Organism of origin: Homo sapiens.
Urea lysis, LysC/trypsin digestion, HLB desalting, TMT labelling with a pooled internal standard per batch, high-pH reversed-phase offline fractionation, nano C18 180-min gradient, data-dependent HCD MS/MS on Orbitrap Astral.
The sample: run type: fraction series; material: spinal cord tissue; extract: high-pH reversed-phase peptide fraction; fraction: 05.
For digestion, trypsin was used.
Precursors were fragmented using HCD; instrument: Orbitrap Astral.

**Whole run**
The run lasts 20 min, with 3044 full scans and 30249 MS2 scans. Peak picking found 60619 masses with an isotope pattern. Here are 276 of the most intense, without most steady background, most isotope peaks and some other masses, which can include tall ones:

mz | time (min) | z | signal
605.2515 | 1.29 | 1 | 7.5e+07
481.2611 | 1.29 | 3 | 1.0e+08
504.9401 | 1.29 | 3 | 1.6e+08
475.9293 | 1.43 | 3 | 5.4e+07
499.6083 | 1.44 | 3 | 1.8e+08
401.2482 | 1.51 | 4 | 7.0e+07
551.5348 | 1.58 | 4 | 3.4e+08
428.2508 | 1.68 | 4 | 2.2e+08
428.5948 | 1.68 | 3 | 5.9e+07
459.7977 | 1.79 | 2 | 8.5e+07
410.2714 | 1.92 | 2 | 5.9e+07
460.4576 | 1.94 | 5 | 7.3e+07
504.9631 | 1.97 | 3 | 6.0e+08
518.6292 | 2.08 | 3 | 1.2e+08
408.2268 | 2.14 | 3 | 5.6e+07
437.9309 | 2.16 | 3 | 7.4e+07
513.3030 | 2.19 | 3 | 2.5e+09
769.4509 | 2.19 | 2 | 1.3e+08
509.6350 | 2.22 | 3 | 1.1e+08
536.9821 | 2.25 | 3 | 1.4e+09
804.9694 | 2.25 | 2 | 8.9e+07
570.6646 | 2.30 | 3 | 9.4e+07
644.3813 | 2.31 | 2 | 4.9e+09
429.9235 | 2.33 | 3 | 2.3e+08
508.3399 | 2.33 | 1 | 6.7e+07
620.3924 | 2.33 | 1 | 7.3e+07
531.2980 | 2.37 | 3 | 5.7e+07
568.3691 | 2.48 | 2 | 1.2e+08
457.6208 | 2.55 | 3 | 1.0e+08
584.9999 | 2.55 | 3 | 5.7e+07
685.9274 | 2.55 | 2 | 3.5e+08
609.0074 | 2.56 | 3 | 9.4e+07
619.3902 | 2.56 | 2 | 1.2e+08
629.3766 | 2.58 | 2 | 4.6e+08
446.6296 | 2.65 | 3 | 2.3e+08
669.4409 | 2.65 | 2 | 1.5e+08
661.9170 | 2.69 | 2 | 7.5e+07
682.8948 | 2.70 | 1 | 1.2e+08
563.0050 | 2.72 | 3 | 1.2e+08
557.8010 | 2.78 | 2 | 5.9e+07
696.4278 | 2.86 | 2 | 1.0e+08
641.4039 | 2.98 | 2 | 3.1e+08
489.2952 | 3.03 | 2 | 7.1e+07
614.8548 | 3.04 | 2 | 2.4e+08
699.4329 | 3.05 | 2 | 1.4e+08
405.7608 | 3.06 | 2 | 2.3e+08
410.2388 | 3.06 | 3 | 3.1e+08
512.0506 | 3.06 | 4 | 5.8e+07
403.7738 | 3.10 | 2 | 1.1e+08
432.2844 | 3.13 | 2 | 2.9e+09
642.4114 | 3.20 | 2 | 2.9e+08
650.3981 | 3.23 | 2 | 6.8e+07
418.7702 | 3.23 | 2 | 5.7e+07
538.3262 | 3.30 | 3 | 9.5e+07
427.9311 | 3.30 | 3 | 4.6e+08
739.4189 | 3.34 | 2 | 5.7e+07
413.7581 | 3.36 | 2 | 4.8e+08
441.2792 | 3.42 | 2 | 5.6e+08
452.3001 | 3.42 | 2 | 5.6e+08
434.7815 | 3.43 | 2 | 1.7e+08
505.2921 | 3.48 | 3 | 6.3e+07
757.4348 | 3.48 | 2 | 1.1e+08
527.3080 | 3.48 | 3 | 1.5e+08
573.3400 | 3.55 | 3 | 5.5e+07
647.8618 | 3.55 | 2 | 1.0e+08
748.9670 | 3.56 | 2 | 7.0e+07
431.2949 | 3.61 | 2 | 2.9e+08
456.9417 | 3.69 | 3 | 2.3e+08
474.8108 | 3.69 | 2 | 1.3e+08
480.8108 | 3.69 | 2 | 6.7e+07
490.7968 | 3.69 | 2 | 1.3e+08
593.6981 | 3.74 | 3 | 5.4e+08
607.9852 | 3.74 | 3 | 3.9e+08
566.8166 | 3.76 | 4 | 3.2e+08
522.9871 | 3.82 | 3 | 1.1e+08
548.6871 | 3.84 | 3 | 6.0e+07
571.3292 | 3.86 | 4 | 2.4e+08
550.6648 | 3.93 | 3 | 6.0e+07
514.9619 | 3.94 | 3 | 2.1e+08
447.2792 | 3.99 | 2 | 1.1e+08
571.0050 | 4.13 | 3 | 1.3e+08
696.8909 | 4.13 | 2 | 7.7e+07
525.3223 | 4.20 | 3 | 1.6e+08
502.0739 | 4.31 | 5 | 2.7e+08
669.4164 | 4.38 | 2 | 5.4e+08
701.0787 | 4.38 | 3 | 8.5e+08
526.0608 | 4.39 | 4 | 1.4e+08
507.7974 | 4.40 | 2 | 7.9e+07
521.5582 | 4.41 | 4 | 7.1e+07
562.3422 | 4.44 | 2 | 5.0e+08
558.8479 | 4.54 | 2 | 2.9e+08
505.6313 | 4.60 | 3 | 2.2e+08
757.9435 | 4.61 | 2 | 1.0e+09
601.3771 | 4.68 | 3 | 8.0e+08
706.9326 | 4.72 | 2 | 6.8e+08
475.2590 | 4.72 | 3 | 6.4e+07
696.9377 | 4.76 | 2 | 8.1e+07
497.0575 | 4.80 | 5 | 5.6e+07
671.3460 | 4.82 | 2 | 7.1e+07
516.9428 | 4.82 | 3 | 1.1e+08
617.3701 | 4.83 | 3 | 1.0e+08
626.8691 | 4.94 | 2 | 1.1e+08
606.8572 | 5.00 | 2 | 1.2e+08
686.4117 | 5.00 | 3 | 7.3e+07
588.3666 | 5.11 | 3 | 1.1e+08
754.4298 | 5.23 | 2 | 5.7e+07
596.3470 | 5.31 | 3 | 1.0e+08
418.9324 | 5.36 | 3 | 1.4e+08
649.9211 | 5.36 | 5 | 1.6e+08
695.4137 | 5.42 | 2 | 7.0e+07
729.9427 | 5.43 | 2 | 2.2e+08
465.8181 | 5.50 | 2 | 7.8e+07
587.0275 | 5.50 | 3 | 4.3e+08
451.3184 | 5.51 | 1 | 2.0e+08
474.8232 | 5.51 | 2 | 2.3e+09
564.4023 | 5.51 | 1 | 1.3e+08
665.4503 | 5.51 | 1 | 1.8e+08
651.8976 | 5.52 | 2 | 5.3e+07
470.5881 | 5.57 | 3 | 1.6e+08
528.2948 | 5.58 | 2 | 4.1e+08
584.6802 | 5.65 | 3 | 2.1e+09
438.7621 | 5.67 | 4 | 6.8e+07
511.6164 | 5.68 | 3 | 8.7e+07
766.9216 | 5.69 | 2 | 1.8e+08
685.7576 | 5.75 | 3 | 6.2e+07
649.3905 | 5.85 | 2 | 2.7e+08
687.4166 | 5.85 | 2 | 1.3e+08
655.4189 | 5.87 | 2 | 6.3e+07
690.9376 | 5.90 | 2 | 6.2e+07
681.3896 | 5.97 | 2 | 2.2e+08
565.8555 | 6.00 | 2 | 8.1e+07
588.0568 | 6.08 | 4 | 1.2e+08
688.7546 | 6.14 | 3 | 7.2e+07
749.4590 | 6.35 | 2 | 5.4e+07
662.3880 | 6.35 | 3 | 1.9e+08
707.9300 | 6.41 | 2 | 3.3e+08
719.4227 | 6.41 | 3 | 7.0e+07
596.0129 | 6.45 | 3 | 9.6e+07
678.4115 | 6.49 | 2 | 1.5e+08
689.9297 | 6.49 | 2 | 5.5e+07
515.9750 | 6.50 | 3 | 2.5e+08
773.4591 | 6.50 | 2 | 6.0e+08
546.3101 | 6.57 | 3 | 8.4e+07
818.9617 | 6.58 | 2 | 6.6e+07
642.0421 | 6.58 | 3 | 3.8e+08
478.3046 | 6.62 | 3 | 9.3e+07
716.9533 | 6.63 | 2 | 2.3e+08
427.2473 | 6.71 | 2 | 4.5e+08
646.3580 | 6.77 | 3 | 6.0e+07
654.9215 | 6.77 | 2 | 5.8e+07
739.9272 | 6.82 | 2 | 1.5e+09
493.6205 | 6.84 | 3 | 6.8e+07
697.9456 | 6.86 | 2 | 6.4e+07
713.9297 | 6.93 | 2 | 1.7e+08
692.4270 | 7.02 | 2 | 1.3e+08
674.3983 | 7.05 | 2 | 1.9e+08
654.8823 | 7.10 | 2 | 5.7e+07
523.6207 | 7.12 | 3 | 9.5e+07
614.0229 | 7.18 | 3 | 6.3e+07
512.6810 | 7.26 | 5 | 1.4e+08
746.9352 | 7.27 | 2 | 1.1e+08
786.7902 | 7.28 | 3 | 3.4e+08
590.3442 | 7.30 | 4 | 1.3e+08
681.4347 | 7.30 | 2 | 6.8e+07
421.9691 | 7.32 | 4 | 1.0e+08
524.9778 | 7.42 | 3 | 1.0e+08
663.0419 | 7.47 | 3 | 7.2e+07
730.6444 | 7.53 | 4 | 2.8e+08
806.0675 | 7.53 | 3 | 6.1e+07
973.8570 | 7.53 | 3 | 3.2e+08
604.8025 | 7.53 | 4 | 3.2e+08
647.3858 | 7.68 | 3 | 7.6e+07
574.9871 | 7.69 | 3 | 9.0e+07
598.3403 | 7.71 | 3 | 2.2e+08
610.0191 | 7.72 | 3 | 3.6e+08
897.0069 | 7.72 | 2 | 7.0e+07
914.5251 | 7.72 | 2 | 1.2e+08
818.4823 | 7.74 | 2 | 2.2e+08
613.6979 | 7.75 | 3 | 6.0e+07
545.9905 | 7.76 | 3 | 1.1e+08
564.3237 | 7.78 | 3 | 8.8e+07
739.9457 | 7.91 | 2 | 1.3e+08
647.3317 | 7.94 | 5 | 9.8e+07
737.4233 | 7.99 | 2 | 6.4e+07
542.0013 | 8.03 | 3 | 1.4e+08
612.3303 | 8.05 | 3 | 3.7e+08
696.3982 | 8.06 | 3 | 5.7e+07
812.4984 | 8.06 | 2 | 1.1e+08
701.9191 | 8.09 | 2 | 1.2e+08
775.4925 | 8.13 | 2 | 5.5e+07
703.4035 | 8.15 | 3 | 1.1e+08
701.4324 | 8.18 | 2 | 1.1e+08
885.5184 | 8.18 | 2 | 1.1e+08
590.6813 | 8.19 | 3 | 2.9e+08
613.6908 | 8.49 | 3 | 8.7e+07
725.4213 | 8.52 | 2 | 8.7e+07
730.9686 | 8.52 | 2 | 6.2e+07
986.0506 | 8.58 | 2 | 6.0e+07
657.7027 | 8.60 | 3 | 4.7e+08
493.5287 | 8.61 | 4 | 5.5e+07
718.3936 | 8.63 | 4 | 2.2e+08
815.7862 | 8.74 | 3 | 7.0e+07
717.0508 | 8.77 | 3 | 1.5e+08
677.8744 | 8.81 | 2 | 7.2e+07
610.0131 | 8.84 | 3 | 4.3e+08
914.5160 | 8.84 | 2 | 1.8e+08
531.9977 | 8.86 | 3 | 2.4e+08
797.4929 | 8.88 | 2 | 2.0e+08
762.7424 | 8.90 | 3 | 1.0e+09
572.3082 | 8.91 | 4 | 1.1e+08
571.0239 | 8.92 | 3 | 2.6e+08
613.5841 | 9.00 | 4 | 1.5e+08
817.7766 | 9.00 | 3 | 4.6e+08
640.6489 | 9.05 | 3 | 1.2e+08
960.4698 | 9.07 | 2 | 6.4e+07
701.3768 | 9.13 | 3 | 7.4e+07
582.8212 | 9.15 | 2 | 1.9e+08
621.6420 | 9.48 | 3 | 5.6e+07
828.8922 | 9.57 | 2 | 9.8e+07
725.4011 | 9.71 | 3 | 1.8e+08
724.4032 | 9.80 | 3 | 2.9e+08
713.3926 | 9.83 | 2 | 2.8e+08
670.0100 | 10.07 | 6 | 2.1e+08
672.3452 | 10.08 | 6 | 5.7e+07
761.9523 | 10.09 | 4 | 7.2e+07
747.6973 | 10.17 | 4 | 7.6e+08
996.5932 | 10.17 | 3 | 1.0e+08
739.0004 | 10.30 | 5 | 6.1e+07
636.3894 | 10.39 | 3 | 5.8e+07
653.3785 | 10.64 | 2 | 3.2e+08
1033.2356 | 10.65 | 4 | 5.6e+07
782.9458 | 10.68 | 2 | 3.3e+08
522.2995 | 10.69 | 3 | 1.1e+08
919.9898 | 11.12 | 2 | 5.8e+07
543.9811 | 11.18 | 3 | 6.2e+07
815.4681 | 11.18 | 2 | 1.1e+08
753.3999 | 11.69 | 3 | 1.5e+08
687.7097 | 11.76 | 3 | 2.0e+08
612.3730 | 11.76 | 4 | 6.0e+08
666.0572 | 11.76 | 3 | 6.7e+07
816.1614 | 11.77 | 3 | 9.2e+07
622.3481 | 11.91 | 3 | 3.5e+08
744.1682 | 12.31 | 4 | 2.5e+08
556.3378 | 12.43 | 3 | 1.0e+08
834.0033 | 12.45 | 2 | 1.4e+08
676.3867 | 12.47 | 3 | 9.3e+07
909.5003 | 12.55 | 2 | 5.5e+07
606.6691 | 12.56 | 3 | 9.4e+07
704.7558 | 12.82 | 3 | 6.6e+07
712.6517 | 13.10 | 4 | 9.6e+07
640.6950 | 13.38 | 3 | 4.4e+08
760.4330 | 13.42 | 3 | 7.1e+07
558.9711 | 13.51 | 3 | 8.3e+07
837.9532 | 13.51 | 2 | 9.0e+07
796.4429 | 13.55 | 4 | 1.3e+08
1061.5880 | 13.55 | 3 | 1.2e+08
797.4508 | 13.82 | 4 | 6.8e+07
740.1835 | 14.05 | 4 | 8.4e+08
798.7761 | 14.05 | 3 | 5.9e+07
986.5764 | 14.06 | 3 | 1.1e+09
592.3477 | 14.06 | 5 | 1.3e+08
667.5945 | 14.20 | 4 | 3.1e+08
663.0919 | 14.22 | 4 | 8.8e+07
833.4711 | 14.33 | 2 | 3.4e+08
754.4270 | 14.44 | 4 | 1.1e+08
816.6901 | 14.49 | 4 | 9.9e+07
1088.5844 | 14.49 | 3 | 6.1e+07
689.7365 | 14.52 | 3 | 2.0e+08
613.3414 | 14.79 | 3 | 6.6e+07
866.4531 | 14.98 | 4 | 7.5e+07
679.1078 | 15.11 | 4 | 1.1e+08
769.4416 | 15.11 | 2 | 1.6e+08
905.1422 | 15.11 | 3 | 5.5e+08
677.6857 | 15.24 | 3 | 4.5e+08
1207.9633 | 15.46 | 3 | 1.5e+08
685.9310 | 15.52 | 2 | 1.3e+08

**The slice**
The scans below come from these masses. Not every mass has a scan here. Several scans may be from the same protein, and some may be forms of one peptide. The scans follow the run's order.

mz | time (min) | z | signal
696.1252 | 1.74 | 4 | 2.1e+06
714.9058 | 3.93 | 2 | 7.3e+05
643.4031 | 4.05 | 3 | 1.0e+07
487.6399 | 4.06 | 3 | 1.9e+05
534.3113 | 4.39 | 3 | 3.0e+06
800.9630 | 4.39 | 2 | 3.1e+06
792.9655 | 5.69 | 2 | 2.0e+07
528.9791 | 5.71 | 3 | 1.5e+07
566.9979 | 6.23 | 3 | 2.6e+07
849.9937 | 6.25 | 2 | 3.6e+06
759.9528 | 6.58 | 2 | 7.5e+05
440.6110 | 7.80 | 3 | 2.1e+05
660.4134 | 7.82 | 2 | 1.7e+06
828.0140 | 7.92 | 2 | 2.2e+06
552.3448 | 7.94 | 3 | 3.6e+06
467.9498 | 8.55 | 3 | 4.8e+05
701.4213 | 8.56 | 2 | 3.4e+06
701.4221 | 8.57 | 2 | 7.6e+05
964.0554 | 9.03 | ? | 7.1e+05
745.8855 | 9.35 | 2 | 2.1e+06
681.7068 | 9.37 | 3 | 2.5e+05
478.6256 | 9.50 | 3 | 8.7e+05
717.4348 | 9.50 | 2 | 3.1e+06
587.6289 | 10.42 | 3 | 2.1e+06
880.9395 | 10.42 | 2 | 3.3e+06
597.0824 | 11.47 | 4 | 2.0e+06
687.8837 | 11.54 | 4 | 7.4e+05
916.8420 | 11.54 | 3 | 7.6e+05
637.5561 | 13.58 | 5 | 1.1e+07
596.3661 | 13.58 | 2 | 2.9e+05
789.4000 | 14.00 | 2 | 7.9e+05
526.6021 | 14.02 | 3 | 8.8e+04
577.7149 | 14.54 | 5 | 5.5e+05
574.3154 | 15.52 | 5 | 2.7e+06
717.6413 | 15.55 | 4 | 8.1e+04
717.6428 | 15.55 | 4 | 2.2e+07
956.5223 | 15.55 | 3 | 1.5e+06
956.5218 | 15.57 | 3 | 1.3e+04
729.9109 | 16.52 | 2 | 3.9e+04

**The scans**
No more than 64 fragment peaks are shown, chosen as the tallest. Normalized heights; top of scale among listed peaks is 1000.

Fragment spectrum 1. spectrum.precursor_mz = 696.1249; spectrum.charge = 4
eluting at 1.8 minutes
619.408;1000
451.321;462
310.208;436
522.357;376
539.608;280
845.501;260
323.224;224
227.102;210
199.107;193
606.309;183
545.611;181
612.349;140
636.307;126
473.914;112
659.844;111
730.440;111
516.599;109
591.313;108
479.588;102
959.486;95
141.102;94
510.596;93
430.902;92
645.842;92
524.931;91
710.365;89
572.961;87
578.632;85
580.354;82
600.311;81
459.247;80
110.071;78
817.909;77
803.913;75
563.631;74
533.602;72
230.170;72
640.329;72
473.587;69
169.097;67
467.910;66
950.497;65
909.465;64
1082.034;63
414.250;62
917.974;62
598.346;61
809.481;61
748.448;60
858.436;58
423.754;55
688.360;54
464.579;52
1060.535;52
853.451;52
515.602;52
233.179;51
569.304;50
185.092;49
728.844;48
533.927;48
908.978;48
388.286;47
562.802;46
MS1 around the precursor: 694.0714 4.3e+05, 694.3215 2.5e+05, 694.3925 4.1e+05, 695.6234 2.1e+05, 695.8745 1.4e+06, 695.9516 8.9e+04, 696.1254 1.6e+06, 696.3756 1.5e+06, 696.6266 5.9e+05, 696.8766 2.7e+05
Interpreted peaks:
y1 451.321
y3 619.408
y3++ 310.208
y4 748.448
y5 845.501
y4-H2O 730.440
y5-H2O++ 414.250
b16-H2O++ 959.486
Putative peptide: [TMTpro]-TESASVQGRNTDVAQSPEAPK[TMTpro] selected as M+1
Conf.: very low, 30%
Close rivals: [TMTpro]-TESASVQGRNTDVAQSPEPAK[TMTpro] selected as M+1 - very low, 5%; something else - moderate, 65%
Source protein: Ribosome-binding protein 1 (RRBP1, Q9P2E9), if the peptide is right

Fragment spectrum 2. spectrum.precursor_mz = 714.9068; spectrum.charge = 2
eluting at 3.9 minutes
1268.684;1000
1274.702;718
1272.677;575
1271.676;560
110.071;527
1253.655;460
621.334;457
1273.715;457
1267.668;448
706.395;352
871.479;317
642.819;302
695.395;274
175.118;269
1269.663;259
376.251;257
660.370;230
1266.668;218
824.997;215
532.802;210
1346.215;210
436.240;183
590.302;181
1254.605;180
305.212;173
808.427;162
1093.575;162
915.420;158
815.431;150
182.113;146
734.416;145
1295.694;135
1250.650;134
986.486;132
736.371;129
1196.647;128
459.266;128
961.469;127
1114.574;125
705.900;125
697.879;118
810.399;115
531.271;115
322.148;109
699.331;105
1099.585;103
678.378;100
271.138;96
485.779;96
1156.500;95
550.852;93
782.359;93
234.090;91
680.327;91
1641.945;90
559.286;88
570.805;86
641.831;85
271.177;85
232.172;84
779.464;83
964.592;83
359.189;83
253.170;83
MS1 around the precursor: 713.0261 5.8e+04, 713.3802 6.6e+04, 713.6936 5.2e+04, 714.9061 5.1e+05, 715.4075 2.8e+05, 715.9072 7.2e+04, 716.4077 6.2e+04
Interpreted peaks:
y1 175.118
y4 459.266
y6 695.395
b1 376.251
b3 621.334
b4 734.416
b5 871.479
b5++ 436.240
b6++ 485.779
y2-NH3 271.177
y6-NH3 678.378
prec-H2O++ 705.900
prec-NH3++ 706.395
internal-VGN 271.138
Imm-H 110.071
intact tag 305.212
Putative peptide: [TMTpro]-AMNLHVGNLR
Conf.: very high, 98%
Close rivals: none
Source protein: Tyrosine-protein phosphatase non-receptor type 23 (PTPN23, Q9H3S7)

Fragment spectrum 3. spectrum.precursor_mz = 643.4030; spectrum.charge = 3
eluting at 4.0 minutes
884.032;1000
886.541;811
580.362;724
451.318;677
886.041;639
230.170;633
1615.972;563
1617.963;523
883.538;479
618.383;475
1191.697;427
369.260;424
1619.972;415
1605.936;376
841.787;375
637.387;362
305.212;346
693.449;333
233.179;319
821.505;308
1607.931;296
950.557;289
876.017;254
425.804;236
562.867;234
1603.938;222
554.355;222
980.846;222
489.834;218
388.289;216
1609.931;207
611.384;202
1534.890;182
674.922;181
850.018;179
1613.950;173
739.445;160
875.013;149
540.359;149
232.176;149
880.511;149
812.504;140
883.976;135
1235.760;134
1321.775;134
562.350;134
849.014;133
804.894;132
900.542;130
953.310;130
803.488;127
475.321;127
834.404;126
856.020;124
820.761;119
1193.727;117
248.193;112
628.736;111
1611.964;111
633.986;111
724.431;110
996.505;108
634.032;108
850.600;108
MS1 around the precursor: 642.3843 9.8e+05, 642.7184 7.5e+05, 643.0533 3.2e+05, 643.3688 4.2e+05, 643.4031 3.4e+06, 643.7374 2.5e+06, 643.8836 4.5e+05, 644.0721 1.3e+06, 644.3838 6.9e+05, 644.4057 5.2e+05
Interpreted peaks:
y1 451.318
y2 580.362
y3 693.449
y4 821.505
y7 1191.697
b1++ 369.260
b2 850.600
b2++ 425.804
b3++ 489.834
b4++ 554.355
b5 1235.760
b5++ 618.383
b6++ 674.922
b7++ 739.445
y2-H2O 562.350
y4-H2O 803.488
intact tag 305.212
Putative peptide: [TMTpro]-K[TMTpro]LQEQLEK[TMTpro]
Conf.: very high, 99%
Close rivals: none
Source protein: Ribosome-binding protein 1 (RRBP1, Q9P2E9)

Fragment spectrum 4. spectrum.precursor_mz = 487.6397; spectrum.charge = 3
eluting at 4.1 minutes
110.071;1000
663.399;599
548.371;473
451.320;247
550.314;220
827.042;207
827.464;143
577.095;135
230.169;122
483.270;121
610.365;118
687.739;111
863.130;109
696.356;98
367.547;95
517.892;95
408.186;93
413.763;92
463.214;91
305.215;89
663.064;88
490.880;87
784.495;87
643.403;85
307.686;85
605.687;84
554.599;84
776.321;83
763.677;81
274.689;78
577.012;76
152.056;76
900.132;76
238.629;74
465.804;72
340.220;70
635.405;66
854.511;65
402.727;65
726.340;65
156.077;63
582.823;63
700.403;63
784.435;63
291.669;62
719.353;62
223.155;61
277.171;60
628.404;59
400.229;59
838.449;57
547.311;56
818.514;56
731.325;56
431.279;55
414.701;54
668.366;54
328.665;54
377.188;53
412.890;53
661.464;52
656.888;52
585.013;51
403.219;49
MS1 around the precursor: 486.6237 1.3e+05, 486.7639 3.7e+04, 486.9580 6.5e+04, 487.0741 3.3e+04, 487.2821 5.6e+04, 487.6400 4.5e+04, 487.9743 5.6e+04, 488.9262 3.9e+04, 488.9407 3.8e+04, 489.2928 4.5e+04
Interpreted peaks:
y1 451.320
y2 548.371
y2++ 274.689
b3 550.314
b4 663.399
a4 635.405
Imm-H 110.071
intact tag 305.215
Putative peptide: [TMTpro]-SASLHLPK[TMTpro]
Conf.: very high, 98%
Close rivals: none
Source protein: Alpha-1-antitrypsin (SERPINA1, P01009)

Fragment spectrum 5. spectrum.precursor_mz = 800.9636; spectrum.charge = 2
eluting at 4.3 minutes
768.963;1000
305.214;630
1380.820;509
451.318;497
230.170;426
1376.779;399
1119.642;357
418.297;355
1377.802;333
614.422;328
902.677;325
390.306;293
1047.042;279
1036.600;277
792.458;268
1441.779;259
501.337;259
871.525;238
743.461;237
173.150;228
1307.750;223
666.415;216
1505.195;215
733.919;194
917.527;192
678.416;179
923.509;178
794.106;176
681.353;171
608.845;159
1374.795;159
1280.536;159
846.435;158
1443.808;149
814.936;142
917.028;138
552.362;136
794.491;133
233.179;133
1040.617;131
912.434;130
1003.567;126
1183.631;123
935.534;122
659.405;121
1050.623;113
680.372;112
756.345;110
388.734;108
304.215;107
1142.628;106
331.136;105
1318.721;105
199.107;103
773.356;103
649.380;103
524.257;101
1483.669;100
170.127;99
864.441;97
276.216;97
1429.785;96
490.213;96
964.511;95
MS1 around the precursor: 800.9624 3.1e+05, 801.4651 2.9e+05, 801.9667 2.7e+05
Interpreted peaks:
y1 451.318
y2 552.362
y3 666.415
y5 923.509
y6 1036.600
y7 1183.631
b1 418.297
b3 678.416
y3-NH3 649.380
y4-H2O++ 388.734
b2-CH4SO 501.337
b3-CH4SO 614.422
b4-CH4SO 743.461
a1 390.306
prec-CH4SO++ 768.963
prec-NH3++ 792.458
intact tag 305.214
Putative peptide: [TMTpro]-LM[Oxidation]IEQNTK[TMTpro]
Conf.: very high, 99%
Close rivals: none
Source protein: Alpha-1-antitrypsin (SERPINA1, P01009)

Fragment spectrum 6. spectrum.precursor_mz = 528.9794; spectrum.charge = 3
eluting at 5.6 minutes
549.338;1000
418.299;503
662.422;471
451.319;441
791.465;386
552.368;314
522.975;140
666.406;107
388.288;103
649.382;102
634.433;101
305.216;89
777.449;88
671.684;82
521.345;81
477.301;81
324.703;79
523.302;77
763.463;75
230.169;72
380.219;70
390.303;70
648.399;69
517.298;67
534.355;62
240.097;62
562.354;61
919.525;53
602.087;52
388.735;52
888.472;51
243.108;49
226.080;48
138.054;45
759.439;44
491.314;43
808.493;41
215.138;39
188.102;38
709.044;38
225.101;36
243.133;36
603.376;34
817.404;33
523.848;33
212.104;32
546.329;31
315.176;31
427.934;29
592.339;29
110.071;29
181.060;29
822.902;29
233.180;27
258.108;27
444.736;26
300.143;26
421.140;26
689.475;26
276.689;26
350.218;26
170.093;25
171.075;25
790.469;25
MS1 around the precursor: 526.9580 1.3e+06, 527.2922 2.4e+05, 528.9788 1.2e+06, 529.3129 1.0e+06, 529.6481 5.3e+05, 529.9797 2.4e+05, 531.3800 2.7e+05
Relative to scan 5, this peptide measures about 16.00 Da lighter. Shared peaks include scan 5's b1, y1, y2 and y3. Moved by the same mass: that scan's b3 to 662.422.
Interpreted peaks:
y1 451.319
y2 552.368
y2++ 276.689
y3 666.406
b1 418.299
b2 549.338
b3 662.422
b4 791.465
b5 919.525
y2-H2O 534.355
y3-H2O 648.399
y3-NH3 649.382
y3-H2O++ 324.703
y4-NH3 777.449
y4-H2O++ 388.735
a1 390.303
a2 521.345
a3 634.433
prec-H2O+++ 522.975
prec-NH3+++ 523.302
internal-IE-CO 215.138
internal-EQ-H2O 240.097
internal-QN 243.108
internal-IE 243.133
internal-EQ 258.108
intact tag 305.216
Putative peptide: [TMTpro]-LMIEQNTK[TMTpro]
Conf.: very high, 99%
Close rivals: none
Source protein: Alpha-1-antitrypsin (SERPINA1, P01009)

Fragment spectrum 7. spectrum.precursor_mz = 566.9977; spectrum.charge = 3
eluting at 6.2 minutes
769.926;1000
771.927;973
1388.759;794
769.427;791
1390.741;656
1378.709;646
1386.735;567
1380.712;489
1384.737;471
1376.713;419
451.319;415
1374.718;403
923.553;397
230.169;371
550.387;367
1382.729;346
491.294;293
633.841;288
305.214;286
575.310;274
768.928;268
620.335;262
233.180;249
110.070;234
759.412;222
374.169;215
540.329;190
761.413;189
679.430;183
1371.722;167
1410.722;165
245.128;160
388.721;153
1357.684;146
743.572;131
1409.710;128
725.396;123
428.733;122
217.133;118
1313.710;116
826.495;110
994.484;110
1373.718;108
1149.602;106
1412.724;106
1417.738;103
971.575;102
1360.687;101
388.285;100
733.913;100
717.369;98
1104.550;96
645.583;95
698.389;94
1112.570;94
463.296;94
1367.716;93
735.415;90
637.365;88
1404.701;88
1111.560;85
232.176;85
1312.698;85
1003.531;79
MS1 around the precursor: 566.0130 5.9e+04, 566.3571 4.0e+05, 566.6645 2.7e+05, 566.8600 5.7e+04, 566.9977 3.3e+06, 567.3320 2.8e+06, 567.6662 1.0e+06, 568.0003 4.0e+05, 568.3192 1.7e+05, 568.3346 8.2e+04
Interpreted peaks:
y1 451.319
y2 550.387
y3 679.430
y4 826.495
y5 923.553
y6++ 540.329
b1 491.294
b2 620.335
b3++ 388.721
b6 1149.602
b3-NH3 759.412
b4-NH3++ 428.733
b5-NH3 1003.531
a1 463.296
internal-PFE 374.169
intact tag 305.214
Putative peptide: [TMTpro]-WERPFEVK[TMTpro]
Conf.: very high, 99%
Close rivals: none
Source protein: Alpha-1-antitrypsin (SERPINA1, P01009)

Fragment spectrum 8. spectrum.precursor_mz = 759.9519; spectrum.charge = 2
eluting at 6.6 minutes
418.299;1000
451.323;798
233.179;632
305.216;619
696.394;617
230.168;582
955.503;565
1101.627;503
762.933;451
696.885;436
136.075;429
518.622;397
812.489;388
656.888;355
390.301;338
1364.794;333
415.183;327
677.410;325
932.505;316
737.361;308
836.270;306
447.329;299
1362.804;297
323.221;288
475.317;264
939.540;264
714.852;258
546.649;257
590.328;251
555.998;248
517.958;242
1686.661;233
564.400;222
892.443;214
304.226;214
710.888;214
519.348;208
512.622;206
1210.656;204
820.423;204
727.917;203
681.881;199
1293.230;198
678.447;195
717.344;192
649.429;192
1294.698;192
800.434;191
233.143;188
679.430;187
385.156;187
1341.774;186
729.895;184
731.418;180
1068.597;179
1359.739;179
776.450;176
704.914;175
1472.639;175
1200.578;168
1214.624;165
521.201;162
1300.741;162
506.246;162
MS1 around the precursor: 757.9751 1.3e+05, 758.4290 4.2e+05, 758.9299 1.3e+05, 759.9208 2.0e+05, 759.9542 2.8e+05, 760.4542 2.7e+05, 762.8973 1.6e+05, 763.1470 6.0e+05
Interpreted peaks:
y1 451.323
y2 564.400
y3 679.430
y7 1101.627
b1 418.299
b2 519.348
b4 677.410
b6 955.503
b7 1068.597
a1 390.301
Imm-Y 136.075
intact tag 305.216
Putative peptide: [TMTpro]-ITGTYDLK[TMTpro]
Conf.: very high, 99%
Close rivals: none
Source protein: Alpha-1-antitrypsin (SERPINA1, P01009)

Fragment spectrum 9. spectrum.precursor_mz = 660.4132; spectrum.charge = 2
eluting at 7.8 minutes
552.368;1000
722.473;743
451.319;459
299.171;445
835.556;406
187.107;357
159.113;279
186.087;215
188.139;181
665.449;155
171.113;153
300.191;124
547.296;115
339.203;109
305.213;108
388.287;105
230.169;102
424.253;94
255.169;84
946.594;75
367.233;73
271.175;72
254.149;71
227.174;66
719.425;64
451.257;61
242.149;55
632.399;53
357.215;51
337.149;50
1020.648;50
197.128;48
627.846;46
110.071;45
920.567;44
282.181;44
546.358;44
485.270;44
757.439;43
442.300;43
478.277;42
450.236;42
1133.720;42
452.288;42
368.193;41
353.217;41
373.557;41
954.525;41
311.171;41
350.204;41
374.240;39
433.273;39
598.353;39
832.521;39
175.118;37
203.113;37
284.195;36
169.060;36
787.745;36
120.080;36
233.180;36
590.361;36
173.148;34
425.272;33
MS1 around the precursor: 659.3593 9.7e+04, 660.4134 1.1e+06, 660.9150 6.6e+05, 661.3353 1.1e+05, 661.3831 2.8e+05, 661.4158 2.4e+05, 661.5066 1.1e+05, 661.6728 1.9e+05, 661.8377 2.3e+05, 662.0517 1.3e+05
Interpreted peaks:
y1 451.319
y2 552.368
y3 665.449
y4 722.473
y5 835.556
y8 1133.720
b2 187.107
b3 300.191
b4 357.215
b5 485.270
b6 598.353
y6-NH3 946.594
b3-H2O 282.181
b4-H2O 339.203
a2 159.113
internal-LG 171.113
internal-GQ 186.087
internal-QL 242.149
internal-LGI 284.195
internal-LGQ 299.171
intact tag 305.213
Putative peptide: SVLGQLGITK[TMTpro]
Conf.: very high, 99%
Close rivals: none
Source protein: Alpha-1-antitrypsin (SERPINA1, P01009)

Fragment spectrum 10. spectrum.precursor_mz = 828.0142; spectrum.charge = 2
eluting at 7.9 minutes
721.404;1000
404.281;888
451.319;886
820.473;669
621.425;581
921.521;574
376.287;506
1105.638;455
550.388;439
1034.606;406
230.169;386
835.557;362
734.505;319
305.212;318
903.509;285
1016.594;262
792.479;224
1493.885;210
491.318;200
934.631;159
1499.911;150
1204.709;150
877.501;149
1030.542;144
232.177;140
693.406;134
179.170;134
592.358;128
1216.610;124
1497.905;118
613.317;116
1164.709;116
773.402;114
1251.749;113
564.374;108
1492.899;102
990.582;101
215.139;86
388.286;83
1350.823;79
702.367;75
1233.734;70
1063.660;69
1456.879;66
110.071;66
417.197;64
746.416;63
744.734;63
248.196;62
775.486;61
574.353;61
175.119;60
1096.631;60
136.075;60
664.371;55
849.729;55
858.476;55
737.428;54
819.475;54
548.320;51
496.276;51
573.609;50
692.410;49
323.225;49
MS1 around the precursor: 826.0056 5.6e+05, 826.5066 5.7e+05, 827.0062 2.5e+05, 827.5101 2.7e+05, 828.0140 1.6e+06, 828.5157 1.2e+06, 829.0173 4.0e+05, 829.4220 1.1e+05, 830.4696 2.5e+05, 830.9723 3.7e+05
Interpreted peaks:
y1 451.319
y2 550.388
y3 621.425
y4 734.505
y5 835.557
y6 934.631
y7 1063.660
y8 1164.709
y9 1251.749
b1 404.281
b2 491.318
b3 592.358
b4 721.404
b5 820.473
b6 921.521
b7 1034.606
b8 1105.638
b9 1204.709
y9-H2O 1233.734
b3-H2O 574.353
b6-H2O 903.509
b7-H2O 1016.594
a1 376.287
a3 564.374
a4 693.406
a5 792.479
internal-TL 215.139
internal-STEV 417.197
intact tag 305.212
Putative peptide: [TMTpro]-VSTEVTLAVK[TMTpro]
Conf.: very high, 99%
Close rivals: none
Source protein: Phosphatidylinositol-3-phosphatase SAC1 (SACM1L, Q9NTJ5)

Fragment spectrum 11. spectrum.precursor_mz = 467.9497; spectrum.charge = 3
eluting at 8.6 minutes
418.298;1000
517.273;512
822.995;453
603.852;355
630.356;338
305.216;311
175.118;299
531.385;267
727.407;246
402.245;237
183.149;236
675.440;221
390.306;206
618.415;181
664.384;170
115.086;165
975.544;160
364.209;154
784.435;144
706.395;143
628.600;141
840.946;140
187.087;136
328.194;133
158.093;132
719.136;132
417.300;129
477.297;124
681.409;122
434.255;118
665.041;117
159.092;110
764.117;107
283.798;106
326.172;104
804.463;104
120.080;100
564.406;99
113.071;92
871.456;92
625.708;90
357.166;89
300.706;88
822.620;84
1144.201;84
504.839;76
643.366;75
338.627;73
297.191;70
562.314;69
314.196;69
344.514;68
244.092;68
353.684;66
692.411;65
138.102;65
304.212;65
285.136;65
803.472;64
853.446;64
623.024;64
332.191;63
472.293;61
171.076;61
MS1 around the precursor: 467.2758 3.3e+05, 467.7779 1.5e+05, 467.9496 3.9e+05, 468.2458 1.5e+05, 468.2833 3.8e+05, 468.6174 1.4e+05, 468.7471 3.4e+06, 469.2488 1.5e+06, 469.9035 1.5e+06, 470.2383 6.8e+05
Interpreted peaks:
y1 175.118
y3 402.245
y4 517.273
y5 630.356
y6 727.407
y6++ 364.209
y7 784.435
y8 871.456
b1 418.298
b2 531.385
b3 618.415
b4 675.440
y1-NH3 158.093
y8-H2O 853.446
a1 390.306
internal-DQ 244.092
internal-PLD 326.172
intact tag 305.216
Putative peptide: [TMTpro]-LLSGPLDQVR
Conf.: very high, 99%
Close rivals: none
Source protein: Tyrosine-protein phosphatase non-receptor type 23 (PTPN23, Q9H3S7)

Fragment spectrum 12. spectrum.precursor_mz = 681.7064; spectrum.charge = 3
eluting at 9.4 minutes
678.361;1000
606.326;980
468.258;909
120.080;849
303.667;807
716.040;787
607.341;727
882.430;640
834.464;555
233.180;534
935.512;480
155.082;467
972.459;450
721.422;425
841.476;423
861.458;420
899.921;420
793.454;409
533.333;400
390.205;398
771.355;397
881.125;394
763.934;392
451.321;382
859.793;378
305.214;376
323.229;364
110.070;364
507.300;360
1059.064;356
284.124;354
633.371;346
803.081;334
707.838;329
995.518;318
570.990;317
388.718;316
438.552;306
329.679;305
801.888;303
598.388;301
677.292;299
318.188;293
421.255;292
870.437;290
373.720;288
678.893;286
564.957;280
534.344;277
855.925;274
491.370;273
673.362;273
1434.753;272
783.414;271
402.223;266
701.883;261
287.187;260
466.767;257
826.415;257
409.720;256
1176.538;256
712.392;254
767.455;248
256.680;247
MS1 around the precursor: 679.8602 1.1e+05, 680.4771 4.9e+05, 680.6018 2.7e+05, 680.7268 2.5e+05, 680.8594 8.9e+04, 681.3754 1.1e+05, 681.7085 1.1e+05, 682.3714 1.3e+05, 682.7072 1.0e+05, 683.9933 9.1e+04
Interpreted peaks:
y1 451.321
y6 935.512
y6++ 468.258
b3 606.326
b5 882.430
b6 995.518
y3-NH3++ 318.188
Imm-F 120.080
intact tag 305.214
Putative peptide: [TMTpro]-GPM[Oxidation]FELLPGESNK[TMTpro]
Conf.: high, 90%
Close rivals: none
Source protein: Serglycin (SRGN, P10124)

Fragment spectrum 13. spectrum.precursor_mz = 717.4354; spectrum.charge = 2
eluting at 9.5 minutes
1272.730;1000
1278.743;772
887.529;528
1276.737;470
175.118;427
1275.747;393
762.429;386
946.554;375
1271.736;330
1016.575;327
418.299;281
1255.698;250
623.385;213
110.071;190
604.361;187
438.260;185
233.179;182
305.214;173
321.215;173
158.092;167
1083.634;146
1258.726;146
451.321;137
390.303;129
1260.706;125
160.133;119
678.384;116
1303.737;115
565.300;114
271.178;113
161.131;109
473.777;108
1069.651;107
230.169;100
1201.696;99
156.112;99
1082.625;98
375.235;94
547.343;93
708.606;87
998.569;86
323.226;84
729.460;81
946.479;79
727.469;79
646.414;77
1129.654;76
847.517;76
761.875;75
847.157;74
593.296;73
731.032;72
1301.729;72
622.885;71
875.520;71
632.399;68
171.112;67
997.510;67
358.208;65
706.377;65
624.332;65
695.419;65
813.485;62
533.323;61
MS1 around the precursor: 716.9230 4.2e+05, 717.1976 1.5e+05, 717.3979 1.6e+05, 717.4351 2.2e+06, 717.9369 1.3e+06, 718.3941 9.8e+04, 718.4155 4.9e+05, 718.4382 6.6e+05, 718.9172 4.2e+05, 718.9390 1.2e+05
Interpreted peaks:
y1 175.118
y3 375.235
y7 729.460
y9 887.529
y10 1016.575
b1 418.299
b2 547.343
b3 604.361
b5 762.429
b6 875.520
b7 946.554
y1-NH3 158.092
y2-NH3 271.178
y3-NH3 358.208
y8-NH3 813.485
y10-H2O 998.569
a1 390.303
a6 847.517
intact tag 305.214
Putative peptide: [TMTpro]-LEGTGLALSLR
Conf.: very high, 99%
Close rivals: none
Source protein: Laminin subunit gamma-3 (LAMC3, Q9Y6N6)

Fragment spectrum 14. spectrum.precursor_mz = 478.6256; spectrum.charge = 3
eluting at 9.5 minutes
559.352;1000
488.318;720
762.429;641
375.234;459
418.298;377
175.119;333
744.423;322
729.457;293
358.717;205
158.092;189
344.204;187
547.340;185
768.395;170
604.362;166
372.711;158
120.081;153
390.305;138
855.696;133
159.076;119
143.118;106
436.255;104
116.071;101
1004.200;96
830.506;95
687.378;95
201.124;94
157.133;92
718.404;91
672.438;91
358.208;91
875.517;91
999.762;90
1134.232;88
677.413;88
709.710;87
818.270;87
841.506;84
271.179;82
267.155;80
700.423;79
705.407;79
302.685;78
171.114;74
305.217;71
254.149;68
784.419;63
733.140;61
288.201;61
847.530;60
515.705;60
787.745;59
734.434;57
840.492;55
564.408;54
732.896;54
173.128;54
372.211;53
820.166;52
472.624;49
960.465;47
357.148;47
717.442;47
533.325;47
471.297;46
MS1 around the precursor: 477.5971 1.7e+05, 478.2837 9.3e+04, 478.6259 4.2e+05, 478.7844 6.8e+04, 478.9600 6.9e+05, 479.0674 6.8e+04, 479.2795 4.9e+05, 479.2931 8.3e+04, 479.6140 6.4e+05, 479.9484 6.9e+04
Same neutral mass as scan 13, at another charge and at about the same time. The peaks in common include that scan's b1, b2, b3, b5, b6, y1, y3 and y7.
Interpreted peaks:
y1 175.119
y2 288.201
y3 375.234
y4 488.318
y5 559.352
y6 672.438
y7 729.457
y8 830.506
b1 418.298
b2 547.340
b3 604.362
b4 705.407
b5 762.429
b6 875.517
y1-NH3 158.092
y2-NH3 271.179
y3-NH3 358.208
y4-NH3 471.297
b5-H2O 744.423
a1 390.305
a4 677.413
a5 734.434
prec-H2O+++ 472.624
internal-GL-CO 143.118
internal-GT 159.076
internal-GL 171.114
internal-LS-CO 173.128
internal-LS 201.124
Putative peptide: [TMTpro]-LEGTGLALSLR
Conf.: very high, 99%
Close rivals: none
Source protein: Laminin subunit gamma-3 (LAMC3, Q9Y6N6)

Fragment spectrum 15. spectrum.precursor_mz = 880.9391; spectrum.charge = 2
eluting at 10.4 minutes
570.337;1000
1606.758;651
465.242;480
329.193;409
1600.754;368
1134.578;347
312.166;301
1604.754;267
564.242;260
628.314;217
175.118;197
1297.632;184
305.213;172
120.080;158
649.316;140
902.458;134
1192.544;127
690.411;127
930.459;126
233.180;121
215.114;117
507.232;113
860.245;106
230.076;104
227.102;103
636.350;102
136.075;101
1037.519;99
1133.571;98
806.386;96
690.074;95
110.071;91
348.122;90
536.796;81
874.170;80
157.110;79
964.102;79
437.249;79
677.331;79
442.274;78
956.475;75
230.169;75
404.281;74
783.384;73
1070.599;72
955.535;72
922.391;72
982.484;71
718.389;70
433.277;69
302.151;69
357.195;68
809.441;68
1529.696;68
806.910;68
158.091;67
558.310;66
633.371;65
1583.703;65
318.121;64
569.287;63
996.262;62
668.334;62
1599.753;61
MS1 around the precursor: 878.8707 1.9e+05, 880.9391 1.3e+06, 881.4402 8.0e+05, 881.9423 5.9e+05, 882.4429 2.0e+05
Interpreted peaks:
y1 175.118
y3 329.193
y5 570.337
y10 1133.571
b1 465.242
b2 628.314
y1-NH3 158.091
y2-NH3 215.114
y3-NH3 312.166
y6-NH3 668.334
a1 437.249
internal-PGF 302.151
internal-PGFFD 564.242
internal-PGFFDL 677.331
Imm-F 120.080
Imm-Y 136.075
intact tag 305.213
Putative peptide: [TMTpro]-C[Carbamidomethyl]YPGFFDLQPGR
Conf.: high, 90%
Close rivals: none
Source protein: Laminin subunit gamma-3 (LAMC3, Q9Y6N6)

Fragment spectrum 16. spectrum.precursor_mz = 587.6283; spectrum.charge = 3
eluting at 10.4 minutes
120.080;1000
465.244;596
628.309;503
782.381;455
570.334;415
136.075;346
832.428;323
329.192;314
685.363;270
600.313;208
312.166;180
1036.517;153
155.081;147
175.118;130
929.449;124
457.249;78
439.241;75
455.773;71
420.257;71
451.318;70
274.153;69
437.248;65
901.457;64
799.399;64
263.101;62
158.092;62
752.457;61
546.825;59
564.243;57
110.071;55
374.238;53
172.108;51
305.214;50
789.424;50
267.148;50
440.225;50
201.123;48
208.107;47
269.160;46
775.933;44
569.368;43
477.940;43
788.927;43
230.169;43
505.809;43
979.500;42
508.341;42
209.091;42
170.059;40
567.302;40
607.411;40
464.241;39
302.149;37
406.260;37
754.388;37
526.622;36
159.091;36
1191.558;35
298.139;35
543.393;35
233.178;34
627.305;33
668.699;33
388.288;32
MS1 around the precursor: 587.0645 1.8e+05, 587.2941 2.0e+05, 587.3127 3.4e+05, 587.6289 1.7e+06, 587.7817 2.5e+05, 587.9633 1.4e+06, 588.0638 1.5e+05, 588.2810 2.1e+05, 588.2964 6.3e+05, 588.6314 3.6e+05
Same neutral mass as scan 15, in a different charge state and at about the same time. Shared peaks include that scan's b1, b2, y1, y3 and y5.
Interpreted peaks:
y1 175.118
y3 329.192
y4 457.249
y5 570.334
y6 685.363
y7 832.428
y8 979.500
y9 1036.517
b1 465.244
b2 628.309
b4 782.381
b5 929.449
b7 1191.558
y1-NH3 158.092
y3-NH3 312.166
y4-H2O 439.241
y4-NH3 440.225
a1 437.248
a2 600.313
a4 754.388
a5 901.457
internal-PG 155.081
internal-FD 263.101
internal-PGF 302.149
internal-PGFFD 564.243
Imm-F 120.080
Imm-Y 136.075
intact tag 305.214
Putative peptide: [TMTpro]-C[Carbamidomethyl]YPGFFDLQPGR
Conf.: very high, 99%
Close rivals: none
Source protein: Laminin subunit gamma-3 (LAMC3, Q9Y6N6)

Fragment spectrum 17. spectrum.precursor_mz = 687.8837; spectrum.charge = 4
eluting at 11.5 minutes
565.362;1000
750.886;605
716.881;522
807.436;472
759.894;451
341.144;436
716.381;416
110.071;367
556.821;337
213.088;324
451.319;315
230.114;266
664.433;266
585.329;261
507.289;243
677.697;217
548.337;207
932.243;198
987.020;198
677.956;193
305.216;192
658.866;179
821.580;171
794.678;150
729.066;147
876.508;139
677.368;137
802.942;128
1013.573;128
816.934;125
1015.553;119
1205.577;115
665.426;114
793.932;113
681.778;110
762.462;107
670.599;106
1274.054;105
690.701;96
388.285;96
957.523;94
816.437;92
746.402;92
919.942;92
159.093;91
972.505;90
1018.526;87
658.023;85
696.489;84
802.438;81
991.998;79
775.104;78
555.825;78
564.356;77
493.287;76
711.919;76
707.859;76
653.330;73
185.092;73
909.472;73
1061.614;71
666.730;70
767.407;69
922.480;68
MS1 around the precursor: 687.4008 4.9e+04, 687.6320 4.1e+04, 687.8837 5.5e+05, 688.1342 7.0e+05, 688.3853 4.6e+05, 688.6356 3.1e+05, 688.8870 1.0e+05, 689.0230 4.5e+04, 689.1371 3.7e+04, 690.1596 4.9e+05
Interpreted peaks:
y1 451.319
y2 565.362
y3 664.433
b6 876.508
b7 1013.573
b7++ 507.289
b8++ 556.821
b9++ 585.329
b10++ 658.866
b11++ 716.381
b12++ 759.894
b13++ 816.437
b15++ 922.480
y2-NH3 548.337
b11-NH3++ 707.859
b12-H2O++ 750.886
b13-H2O++ 807.436
internal-PD-CO 185.092
internal-PD 213.088
internal-PDQ 341.144
Imm-H 110.071
intact tag 305.216
b11++ isotope 716.881
b13++ isotope 816.934
Putative peptide: [TMTpro]-NLSLSGHVGFDSLPDQLVNK[TMTpro]
Conf.: very high, 99%
Close rivals: none
Source protein: Septin-11 (SEPTIN11, Q9NVA2)

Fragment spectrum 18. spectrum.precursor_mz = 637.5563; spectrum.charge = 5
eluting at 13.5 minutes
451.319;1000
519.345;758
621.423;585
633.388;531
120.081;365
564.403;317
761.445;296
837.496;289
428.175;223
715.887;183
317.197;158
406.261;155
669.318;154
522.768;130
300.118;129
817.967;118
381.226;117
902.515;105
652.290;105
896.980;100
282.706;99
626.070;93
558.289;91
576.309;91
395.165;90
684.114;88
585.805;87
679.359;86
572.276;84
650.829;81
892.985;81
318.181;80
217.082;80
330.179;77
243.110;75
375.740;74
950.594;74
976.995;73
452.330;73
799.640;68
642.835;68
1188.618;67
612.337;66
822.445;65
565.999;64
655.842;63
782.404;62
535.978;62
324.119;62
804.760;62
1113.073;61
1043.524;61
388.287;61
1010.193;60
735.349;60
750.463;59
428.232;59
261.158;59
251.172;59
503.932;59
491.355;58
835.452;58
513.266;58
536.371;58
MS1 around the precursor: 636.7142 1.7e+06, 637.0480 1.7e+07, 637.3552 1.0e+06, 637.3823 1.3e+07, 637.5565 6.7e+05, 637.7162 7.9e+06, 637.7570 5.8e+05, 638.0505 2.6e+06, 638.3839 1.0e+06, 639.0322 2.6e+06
Interpreted peaks:
y1 451.319
y2 564.403
y2++ 282.706
y3 621.423
y4 750.463
y4++ 375.740
y5 837.496
y6 950.594
b1 406.261
b2 519.345
b3 633.388
b4 761.445
b8 1188.618
b7-NH3 1043.524
a2 491.355
internal-SE 217.082
internal-NQ 243.110
internal-LF 261.158
internal-PDS 300.118
internal-GLF 318.181
internal-QPDS 428.175
internal-PDSQLQ 669.318
Imm-F 120.081
Putative peptide: [TMTpro]-TLNQPDSQLQLTTGNGLFLSEGLK[TMTpro] selected as M+1
Conf.: high, 90%
Close rivals: none
Source protein: Alpha-1-antitrypsin (SERPINA1, P01009)

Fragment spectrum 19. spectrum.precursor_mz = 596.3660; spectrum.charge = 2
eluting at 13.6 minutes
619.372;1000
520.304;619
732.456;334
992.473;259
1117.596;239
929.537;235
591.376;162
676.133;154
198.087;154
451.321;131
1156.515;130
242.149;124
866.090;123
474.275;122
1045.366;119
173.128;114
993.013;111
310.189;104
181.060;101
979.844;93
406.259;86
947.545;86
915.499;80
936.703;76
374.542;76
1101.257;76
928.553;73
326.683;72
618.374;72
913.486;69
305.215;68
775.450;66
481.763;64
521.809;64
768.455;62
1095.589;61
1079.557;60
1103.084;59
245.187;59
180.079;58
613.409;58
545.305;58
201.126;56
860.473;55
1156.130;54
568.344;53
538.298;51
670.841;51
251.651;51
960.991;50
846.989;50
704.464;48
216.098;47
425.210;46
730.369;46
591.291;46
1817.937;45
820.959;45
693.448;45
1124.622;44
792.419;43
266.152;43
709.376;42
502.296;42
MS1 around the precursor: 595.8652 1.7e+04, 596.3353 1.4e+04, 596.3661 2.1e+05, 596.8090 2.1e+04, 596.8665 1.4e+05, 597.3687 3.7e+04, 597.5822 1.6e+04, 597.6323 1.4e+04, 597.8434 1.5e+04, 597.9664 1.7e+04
Interpreted peaks:
y2 245.187
b1 406.259
b2 520.304
b3 619.372
b4 732.456
b6 947.545
y7-H2O 768.455
b2-H2O 502.296
b6-H2O 929.537
a3 591.376
a4 704.464
intact tag 305.215
Putative peptide: [TMTpro]-TNVIQSLL
Conf.: high, 95%
Close rivals: none
Source protein: Phosphatidylinositol-3-phosphatase SAC1 (SACM1L, Q9NTJ5)

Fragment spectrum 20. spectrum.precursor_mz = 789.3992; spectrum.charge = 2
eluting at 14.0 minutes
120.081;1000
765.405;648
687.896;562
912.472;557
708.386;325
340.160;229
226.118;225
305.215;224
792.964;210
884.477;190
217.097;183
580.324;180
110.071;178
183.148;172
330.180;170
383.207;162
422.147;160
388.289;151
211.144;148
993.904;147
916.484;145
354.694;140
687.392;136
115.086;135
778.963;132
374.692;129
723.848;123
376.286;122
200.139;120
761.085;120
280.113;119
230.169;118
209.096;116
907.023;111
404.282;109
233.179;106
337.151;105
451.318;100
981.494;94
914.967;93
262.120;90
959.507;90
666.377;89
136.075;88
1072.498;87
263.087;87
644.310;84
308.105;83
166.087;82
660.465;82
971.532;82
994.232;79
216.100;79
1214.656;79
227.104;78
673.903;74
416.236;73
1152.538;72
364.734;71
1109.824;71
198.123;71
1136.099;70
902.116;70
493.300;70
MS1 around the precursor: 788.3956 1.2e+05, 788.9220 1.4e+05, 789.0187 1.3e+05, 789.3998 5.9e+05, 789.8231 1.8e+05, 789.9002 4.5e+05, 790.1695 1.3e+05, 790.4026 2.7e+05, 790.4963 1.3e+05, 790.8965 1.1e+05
Interpreted peaks:
b2 493.300
b3 580.324
b4 708.386
b5 765.405
b6 912.472
b7 1072.498
a6 884.477
internal-C[Carbamidomethyl]FN 422.147
Imm-F 120.081
intact tag 305.215
Putative peptide: [TMTpro]-STSQGFC[Carbamidomethyl]FNIL
Conf.: very high, 99%
Close rivals: none
Source protein: Septin-11 (SEPTIN11, Q9NVA2)

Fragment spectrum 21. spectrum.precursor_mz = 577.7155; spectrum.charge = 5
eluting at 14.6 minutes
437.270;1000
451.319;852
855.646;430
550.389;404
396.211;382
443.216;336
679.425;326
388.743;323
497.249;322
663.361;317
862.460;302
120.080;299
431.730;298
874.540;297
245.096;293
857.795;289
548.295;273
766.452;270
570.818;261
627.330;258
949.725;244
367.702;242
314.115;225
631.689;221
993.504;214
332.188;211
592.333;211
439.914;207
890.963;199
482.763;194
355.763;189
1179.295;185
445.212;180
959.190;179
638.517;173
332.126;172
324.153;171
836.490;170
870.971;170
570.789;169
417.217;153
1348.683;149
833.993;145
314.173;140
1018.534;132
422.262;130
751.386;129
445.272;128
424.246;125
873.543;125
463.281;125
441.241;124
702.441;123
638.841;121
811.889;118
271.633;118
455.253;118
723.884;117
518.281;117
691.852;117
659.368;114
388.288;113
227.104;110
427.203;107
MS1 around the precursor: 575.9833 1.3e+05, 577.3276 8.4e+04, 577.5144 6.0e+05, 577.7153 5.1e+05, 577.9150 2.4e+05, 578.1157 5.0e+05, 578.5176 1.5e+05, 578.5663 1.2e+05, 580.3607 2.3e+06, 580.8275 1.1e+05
Interpreted peaks:
y1 451.319
y2 550.389
y3 679.425
y4++ 388.743
y5 873.543
y5++ 437.270
y9++ 659.368
b2 463.281
b3 592.333
b4 663.361
b7 862.460
b8 993.504
b2-H2O 445.272
internal-PM[Oxidation]S-H2O 314.115
internal-PPE 324.153
internal-PM[Oxidation]S 332.126
internal-IPM[Oxidation]S 445.212
Imm-F 120.080
y5 isotope 874.540
Putative peptide: [TMTpro]-GTEAAGAMFLEAIPM[Oxidation]SIPPEVK[TMTpro] selected as M+1
Conf.: high, 85%
Close rivals: [TMTpro]-GTEAAGAMFLEAIP[Oxidation]MSIPPEVK[TMTpro] selected as M+1 - very low, 10%
Source protein: Alpha-1-antitrypsin (SERPINA1, P01009)

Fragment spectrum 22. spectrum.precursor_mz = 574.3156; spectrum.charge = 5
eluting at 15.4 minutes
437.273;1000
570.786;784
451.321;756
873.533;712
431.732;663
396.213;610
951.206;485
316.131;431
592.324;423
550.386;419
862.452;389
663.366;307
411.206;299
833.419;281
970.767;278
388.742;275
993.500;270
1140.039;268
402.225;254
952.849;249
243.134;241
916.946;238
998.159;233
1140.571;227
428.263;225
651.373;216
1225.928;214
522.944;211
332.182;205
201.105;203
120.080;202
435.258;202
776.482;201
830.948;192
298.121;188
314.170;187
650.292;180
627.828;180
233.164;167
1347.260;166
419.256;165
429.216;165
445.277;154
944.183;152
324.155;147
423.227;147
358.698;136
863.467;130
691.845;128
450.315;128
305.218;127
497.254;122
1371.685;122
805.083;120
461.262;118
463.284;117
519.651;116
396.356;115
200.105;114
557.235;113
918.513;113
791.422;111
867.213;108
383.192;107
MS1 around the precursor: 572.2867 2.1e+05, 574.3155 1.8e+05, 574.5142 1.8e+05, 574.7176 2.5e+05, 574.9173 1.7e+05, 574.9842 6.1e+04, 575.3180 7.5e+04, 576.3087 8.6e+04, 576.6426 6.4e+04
Interpreted peaks:
y1 451.321
y2 550.386
y4 776.482
y4++ 388.742
y5 873.533
y5++ 437.273
y9++ 651.373
b2 463.284
b3 592.324
b4 663.366
b6 791.422
b7 862.452
b8 993.500
b9 1140.571
y5-H2O++ 428.263
b2-H2O 445.277
internal-AAG 200.105
internal-PMS-H2O 298.121
internal-LEA 314.170
internal-PMS 316.131
internal-PPE 324.155
internal-IPMS 429.216
Imm-F 120.080
Putative peptide: [TMTpro]-GTEAAGAMFLEAIPMSIPPEVK[TMTpro]
Conf.: very high, 99%
Close rivals: none
Source protein: Alpha-1-antitrypsin (SERPINA1, P01009)

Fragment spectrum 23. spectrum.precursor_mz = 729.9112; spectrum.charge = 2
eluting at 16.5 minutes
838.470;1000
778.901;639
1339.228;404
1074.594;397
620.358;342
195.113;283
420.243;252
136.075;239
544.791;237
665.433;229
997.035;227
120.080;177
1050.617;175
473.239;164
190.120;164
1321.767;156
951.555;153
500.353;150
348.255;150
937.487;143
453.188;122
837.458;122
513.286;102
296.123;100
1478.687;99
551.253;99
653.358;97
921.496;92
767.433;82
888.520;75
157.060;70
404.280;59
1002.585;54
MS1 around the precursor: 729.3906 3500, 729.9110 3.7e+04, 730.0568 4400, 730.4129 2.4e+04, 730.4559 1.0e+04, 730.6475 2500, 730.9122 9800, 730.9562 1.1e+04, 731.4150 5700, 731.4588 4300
Interpreted peaks:
b1 420.243
b3 620.358
b4 767.433
b5 838.470
b6 951.555
b7 1050.617
y8-NH3 921.496
Imm-F 120.080
Imm-Y 136.075
Putative peptide: [TMTpro]-DTVFALVNYI
Conf.: very high, 99%
Close rivals: none
Source protein: Alpha-1-antitrypsin (SERPINA1, P01009)

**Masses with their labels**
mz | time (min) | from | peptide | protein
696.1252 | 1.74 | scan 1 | [TMTpro]-TESASVQGRNTDVAQSPEAPK[TMTpro] selected as M+1 (only a guess) | RRBP1, if the peptide is right
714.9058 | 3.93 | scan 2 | [TMTpro]-AMNLHVGNLR | PTPN23
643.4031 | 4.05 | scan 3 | [TMTpro]-K[TMTpro]LQEQLEK[TMTpro] | RRBP1
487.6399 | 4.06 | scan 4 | [TMTpro]-SASLHLPK[TMTpro] | SERPINA1
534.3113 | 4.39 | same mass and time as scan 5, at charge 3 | [TMTpro]-LM[Oxidation]IEQNTK[TMTpro] | SERPINA1
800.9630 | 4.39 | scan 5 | [TMTpro]-LM[Oxidation]IEQNTK[TMTpro] | SERPINA1
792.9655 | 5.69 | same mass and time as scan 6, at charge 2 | [TMTpro]-LMIEQNTK[TMTpro] | SERPINA1
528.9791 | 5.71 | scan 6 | [TMTpro]-LMIEQNTK[TMTpro] | SERPINA1
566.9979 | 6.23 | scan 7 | [TMTpro]-WERPFEVK[TMTpro] | SERPINA1
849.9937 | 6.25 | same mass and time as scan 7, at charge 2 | [TMTpro]-WERPFEVK[TMTpro] | SERPINA1
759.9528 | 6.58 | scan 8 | [TMTpro]-ITGTYDLK[TMTpro] | SERPINA1
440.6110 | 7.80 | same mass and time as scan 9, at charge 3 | SVLGQLGITK[TMTpro] | SERPINA1
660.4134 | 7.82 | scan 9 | SVLGQLGITK[TMTpro] | SERPINA1
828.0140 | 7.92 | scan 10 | [TMTpro]-VSTEVTLAVK[TMTpro] | SACM1L
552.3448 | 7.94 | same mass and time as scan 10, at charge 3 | [TMTpro]-VSTEVTLAVK[TMTpro] | SACM1L
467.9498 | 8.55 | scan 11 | [TMTpro]-LLSGPLDQVR | PTPN23
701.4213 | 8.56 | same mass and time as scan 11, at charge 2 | [TMTpro]-LLSGPLDQVR | PTPN23
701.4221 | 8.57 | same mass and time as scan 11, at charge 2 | [TMTpro]-LLSGPLDQVR | PTPN23
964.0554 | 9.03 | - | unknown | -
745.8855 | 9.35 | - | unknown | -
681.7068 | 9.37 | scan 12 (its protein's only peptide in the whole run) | [TMTpro]-GPM[Oxidation]FELLPGESNK[TMTpro] | SRGN (rests on one peptide)
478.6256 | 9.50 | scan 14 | [TMTpro]-LEGTGLALSLR | LAMC3
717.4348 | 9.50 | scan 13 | [TMTpro]-LEGTGLALSLR | LAMC3
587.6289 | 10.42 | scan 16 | [TMTpro]-C[Carbamidomethyl]YPGFFDLQPGR | LAMC3
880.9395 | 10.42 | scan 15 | [TMTpro]-C[Carbamidomethyl]YPGFFDLQPGR | LAMC3
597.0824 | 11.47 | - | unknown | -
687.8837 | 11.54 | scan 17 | [TMTpro]-NLSLSGHVGFDSLPDQLVNK[TMTpro] | SEPTIN11
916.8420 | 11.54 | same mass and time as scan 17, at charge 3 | [TMTpro]-NLSLSGHVGFDSLPDQLVNK[TMTpro] | SEPTIN11
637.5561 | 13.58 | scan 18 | [TMTpro]-TLNQPDSQLQLTTGNGLFLSEGLK[TMTpro] selected as M+1 | SERPINA1
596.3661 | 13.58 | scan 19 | [TMTpro]-TNVIQSLL | SACM1L
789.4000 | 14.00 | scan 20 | [TMTpro]-STSQGFC[Carbamidomethyl]FNIL | SEPTIN11
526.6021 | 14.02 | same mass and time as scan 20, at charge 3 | [TMTpro]-STSQGFC[Carbamidomethyl]FNIL | SEPTIN11
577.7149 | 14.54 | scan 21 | [TMTpro]-GTEAAGAMFLEAIPM[Oxidation]SIPPEVK[TMTpro] selected as M+1 (site uncertain) | SERPINA1
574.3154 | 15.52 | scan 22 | [TMTpro]-GTEAAGAMFLEAIPMSIPPEVK[TMTpro] | SERPINA1
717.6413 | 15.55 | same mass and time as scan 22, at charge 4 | [TMTpro]-GTEAAGAMFLEAIPMSIPPEVK[TMTpro] | SERPINA1
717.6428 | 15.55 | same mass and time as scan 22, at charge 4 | [TMTpro]-GTEAAGAMFLEAIPMSIPPEVK[TMTpro] | SERPINA1
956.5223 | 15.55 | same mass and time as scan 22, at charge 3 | [TMTpro]-GTEAAGAMFLEAIPMSIPPEVK[TMTpro] | SERPINA1
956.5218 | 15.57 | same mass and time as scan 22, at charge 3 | [TMTpro]-GTEAAGAMFLEAIPMSIPPEVK[TMTpro] | SERPINA1
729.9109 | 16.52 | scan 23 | [TMTpro]-DTVFALVNYI | SERPINA1

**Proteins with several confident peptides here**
- Scans 2 and 11: 2 peptides of Tyrosine-protein phosphatase non-receptor type 23 (PTPN23, Q9H3S7). These scans cover residues 518-537 of its 1636 residues.
- Scans 4, 5, 6, 7, 8, 9, 18, 21, 22 and 23: 8 peptides of Alpha-1-antitrypsin (SERPINA1, P01009). These scans cover residues 126-149, 203-212, 218-225, 307-314, 317-334, 368-389 and 397-404 of its 418 residues.
- Scans 10 and 19: 2 peptides of Phosphatidylinositol-3-phosphatase SAC1 (SACM1L, Q9NTJ5). These scans cover residues 36-45 and 396-403 of its 587 residues.
- Scans 13, 14, 15 and 16: 2 peptides of Laminin subunit gamma-3 (LAMC3, Q9Y6N6). These scans cover residues 577-587 and 901-912 of its 1575 residues.
- Scans 17 and 20: 2 peptides of Septin-11 (SEPTIN11, Q9NVA2). These scans cover residues 15-45 of its 429 residues.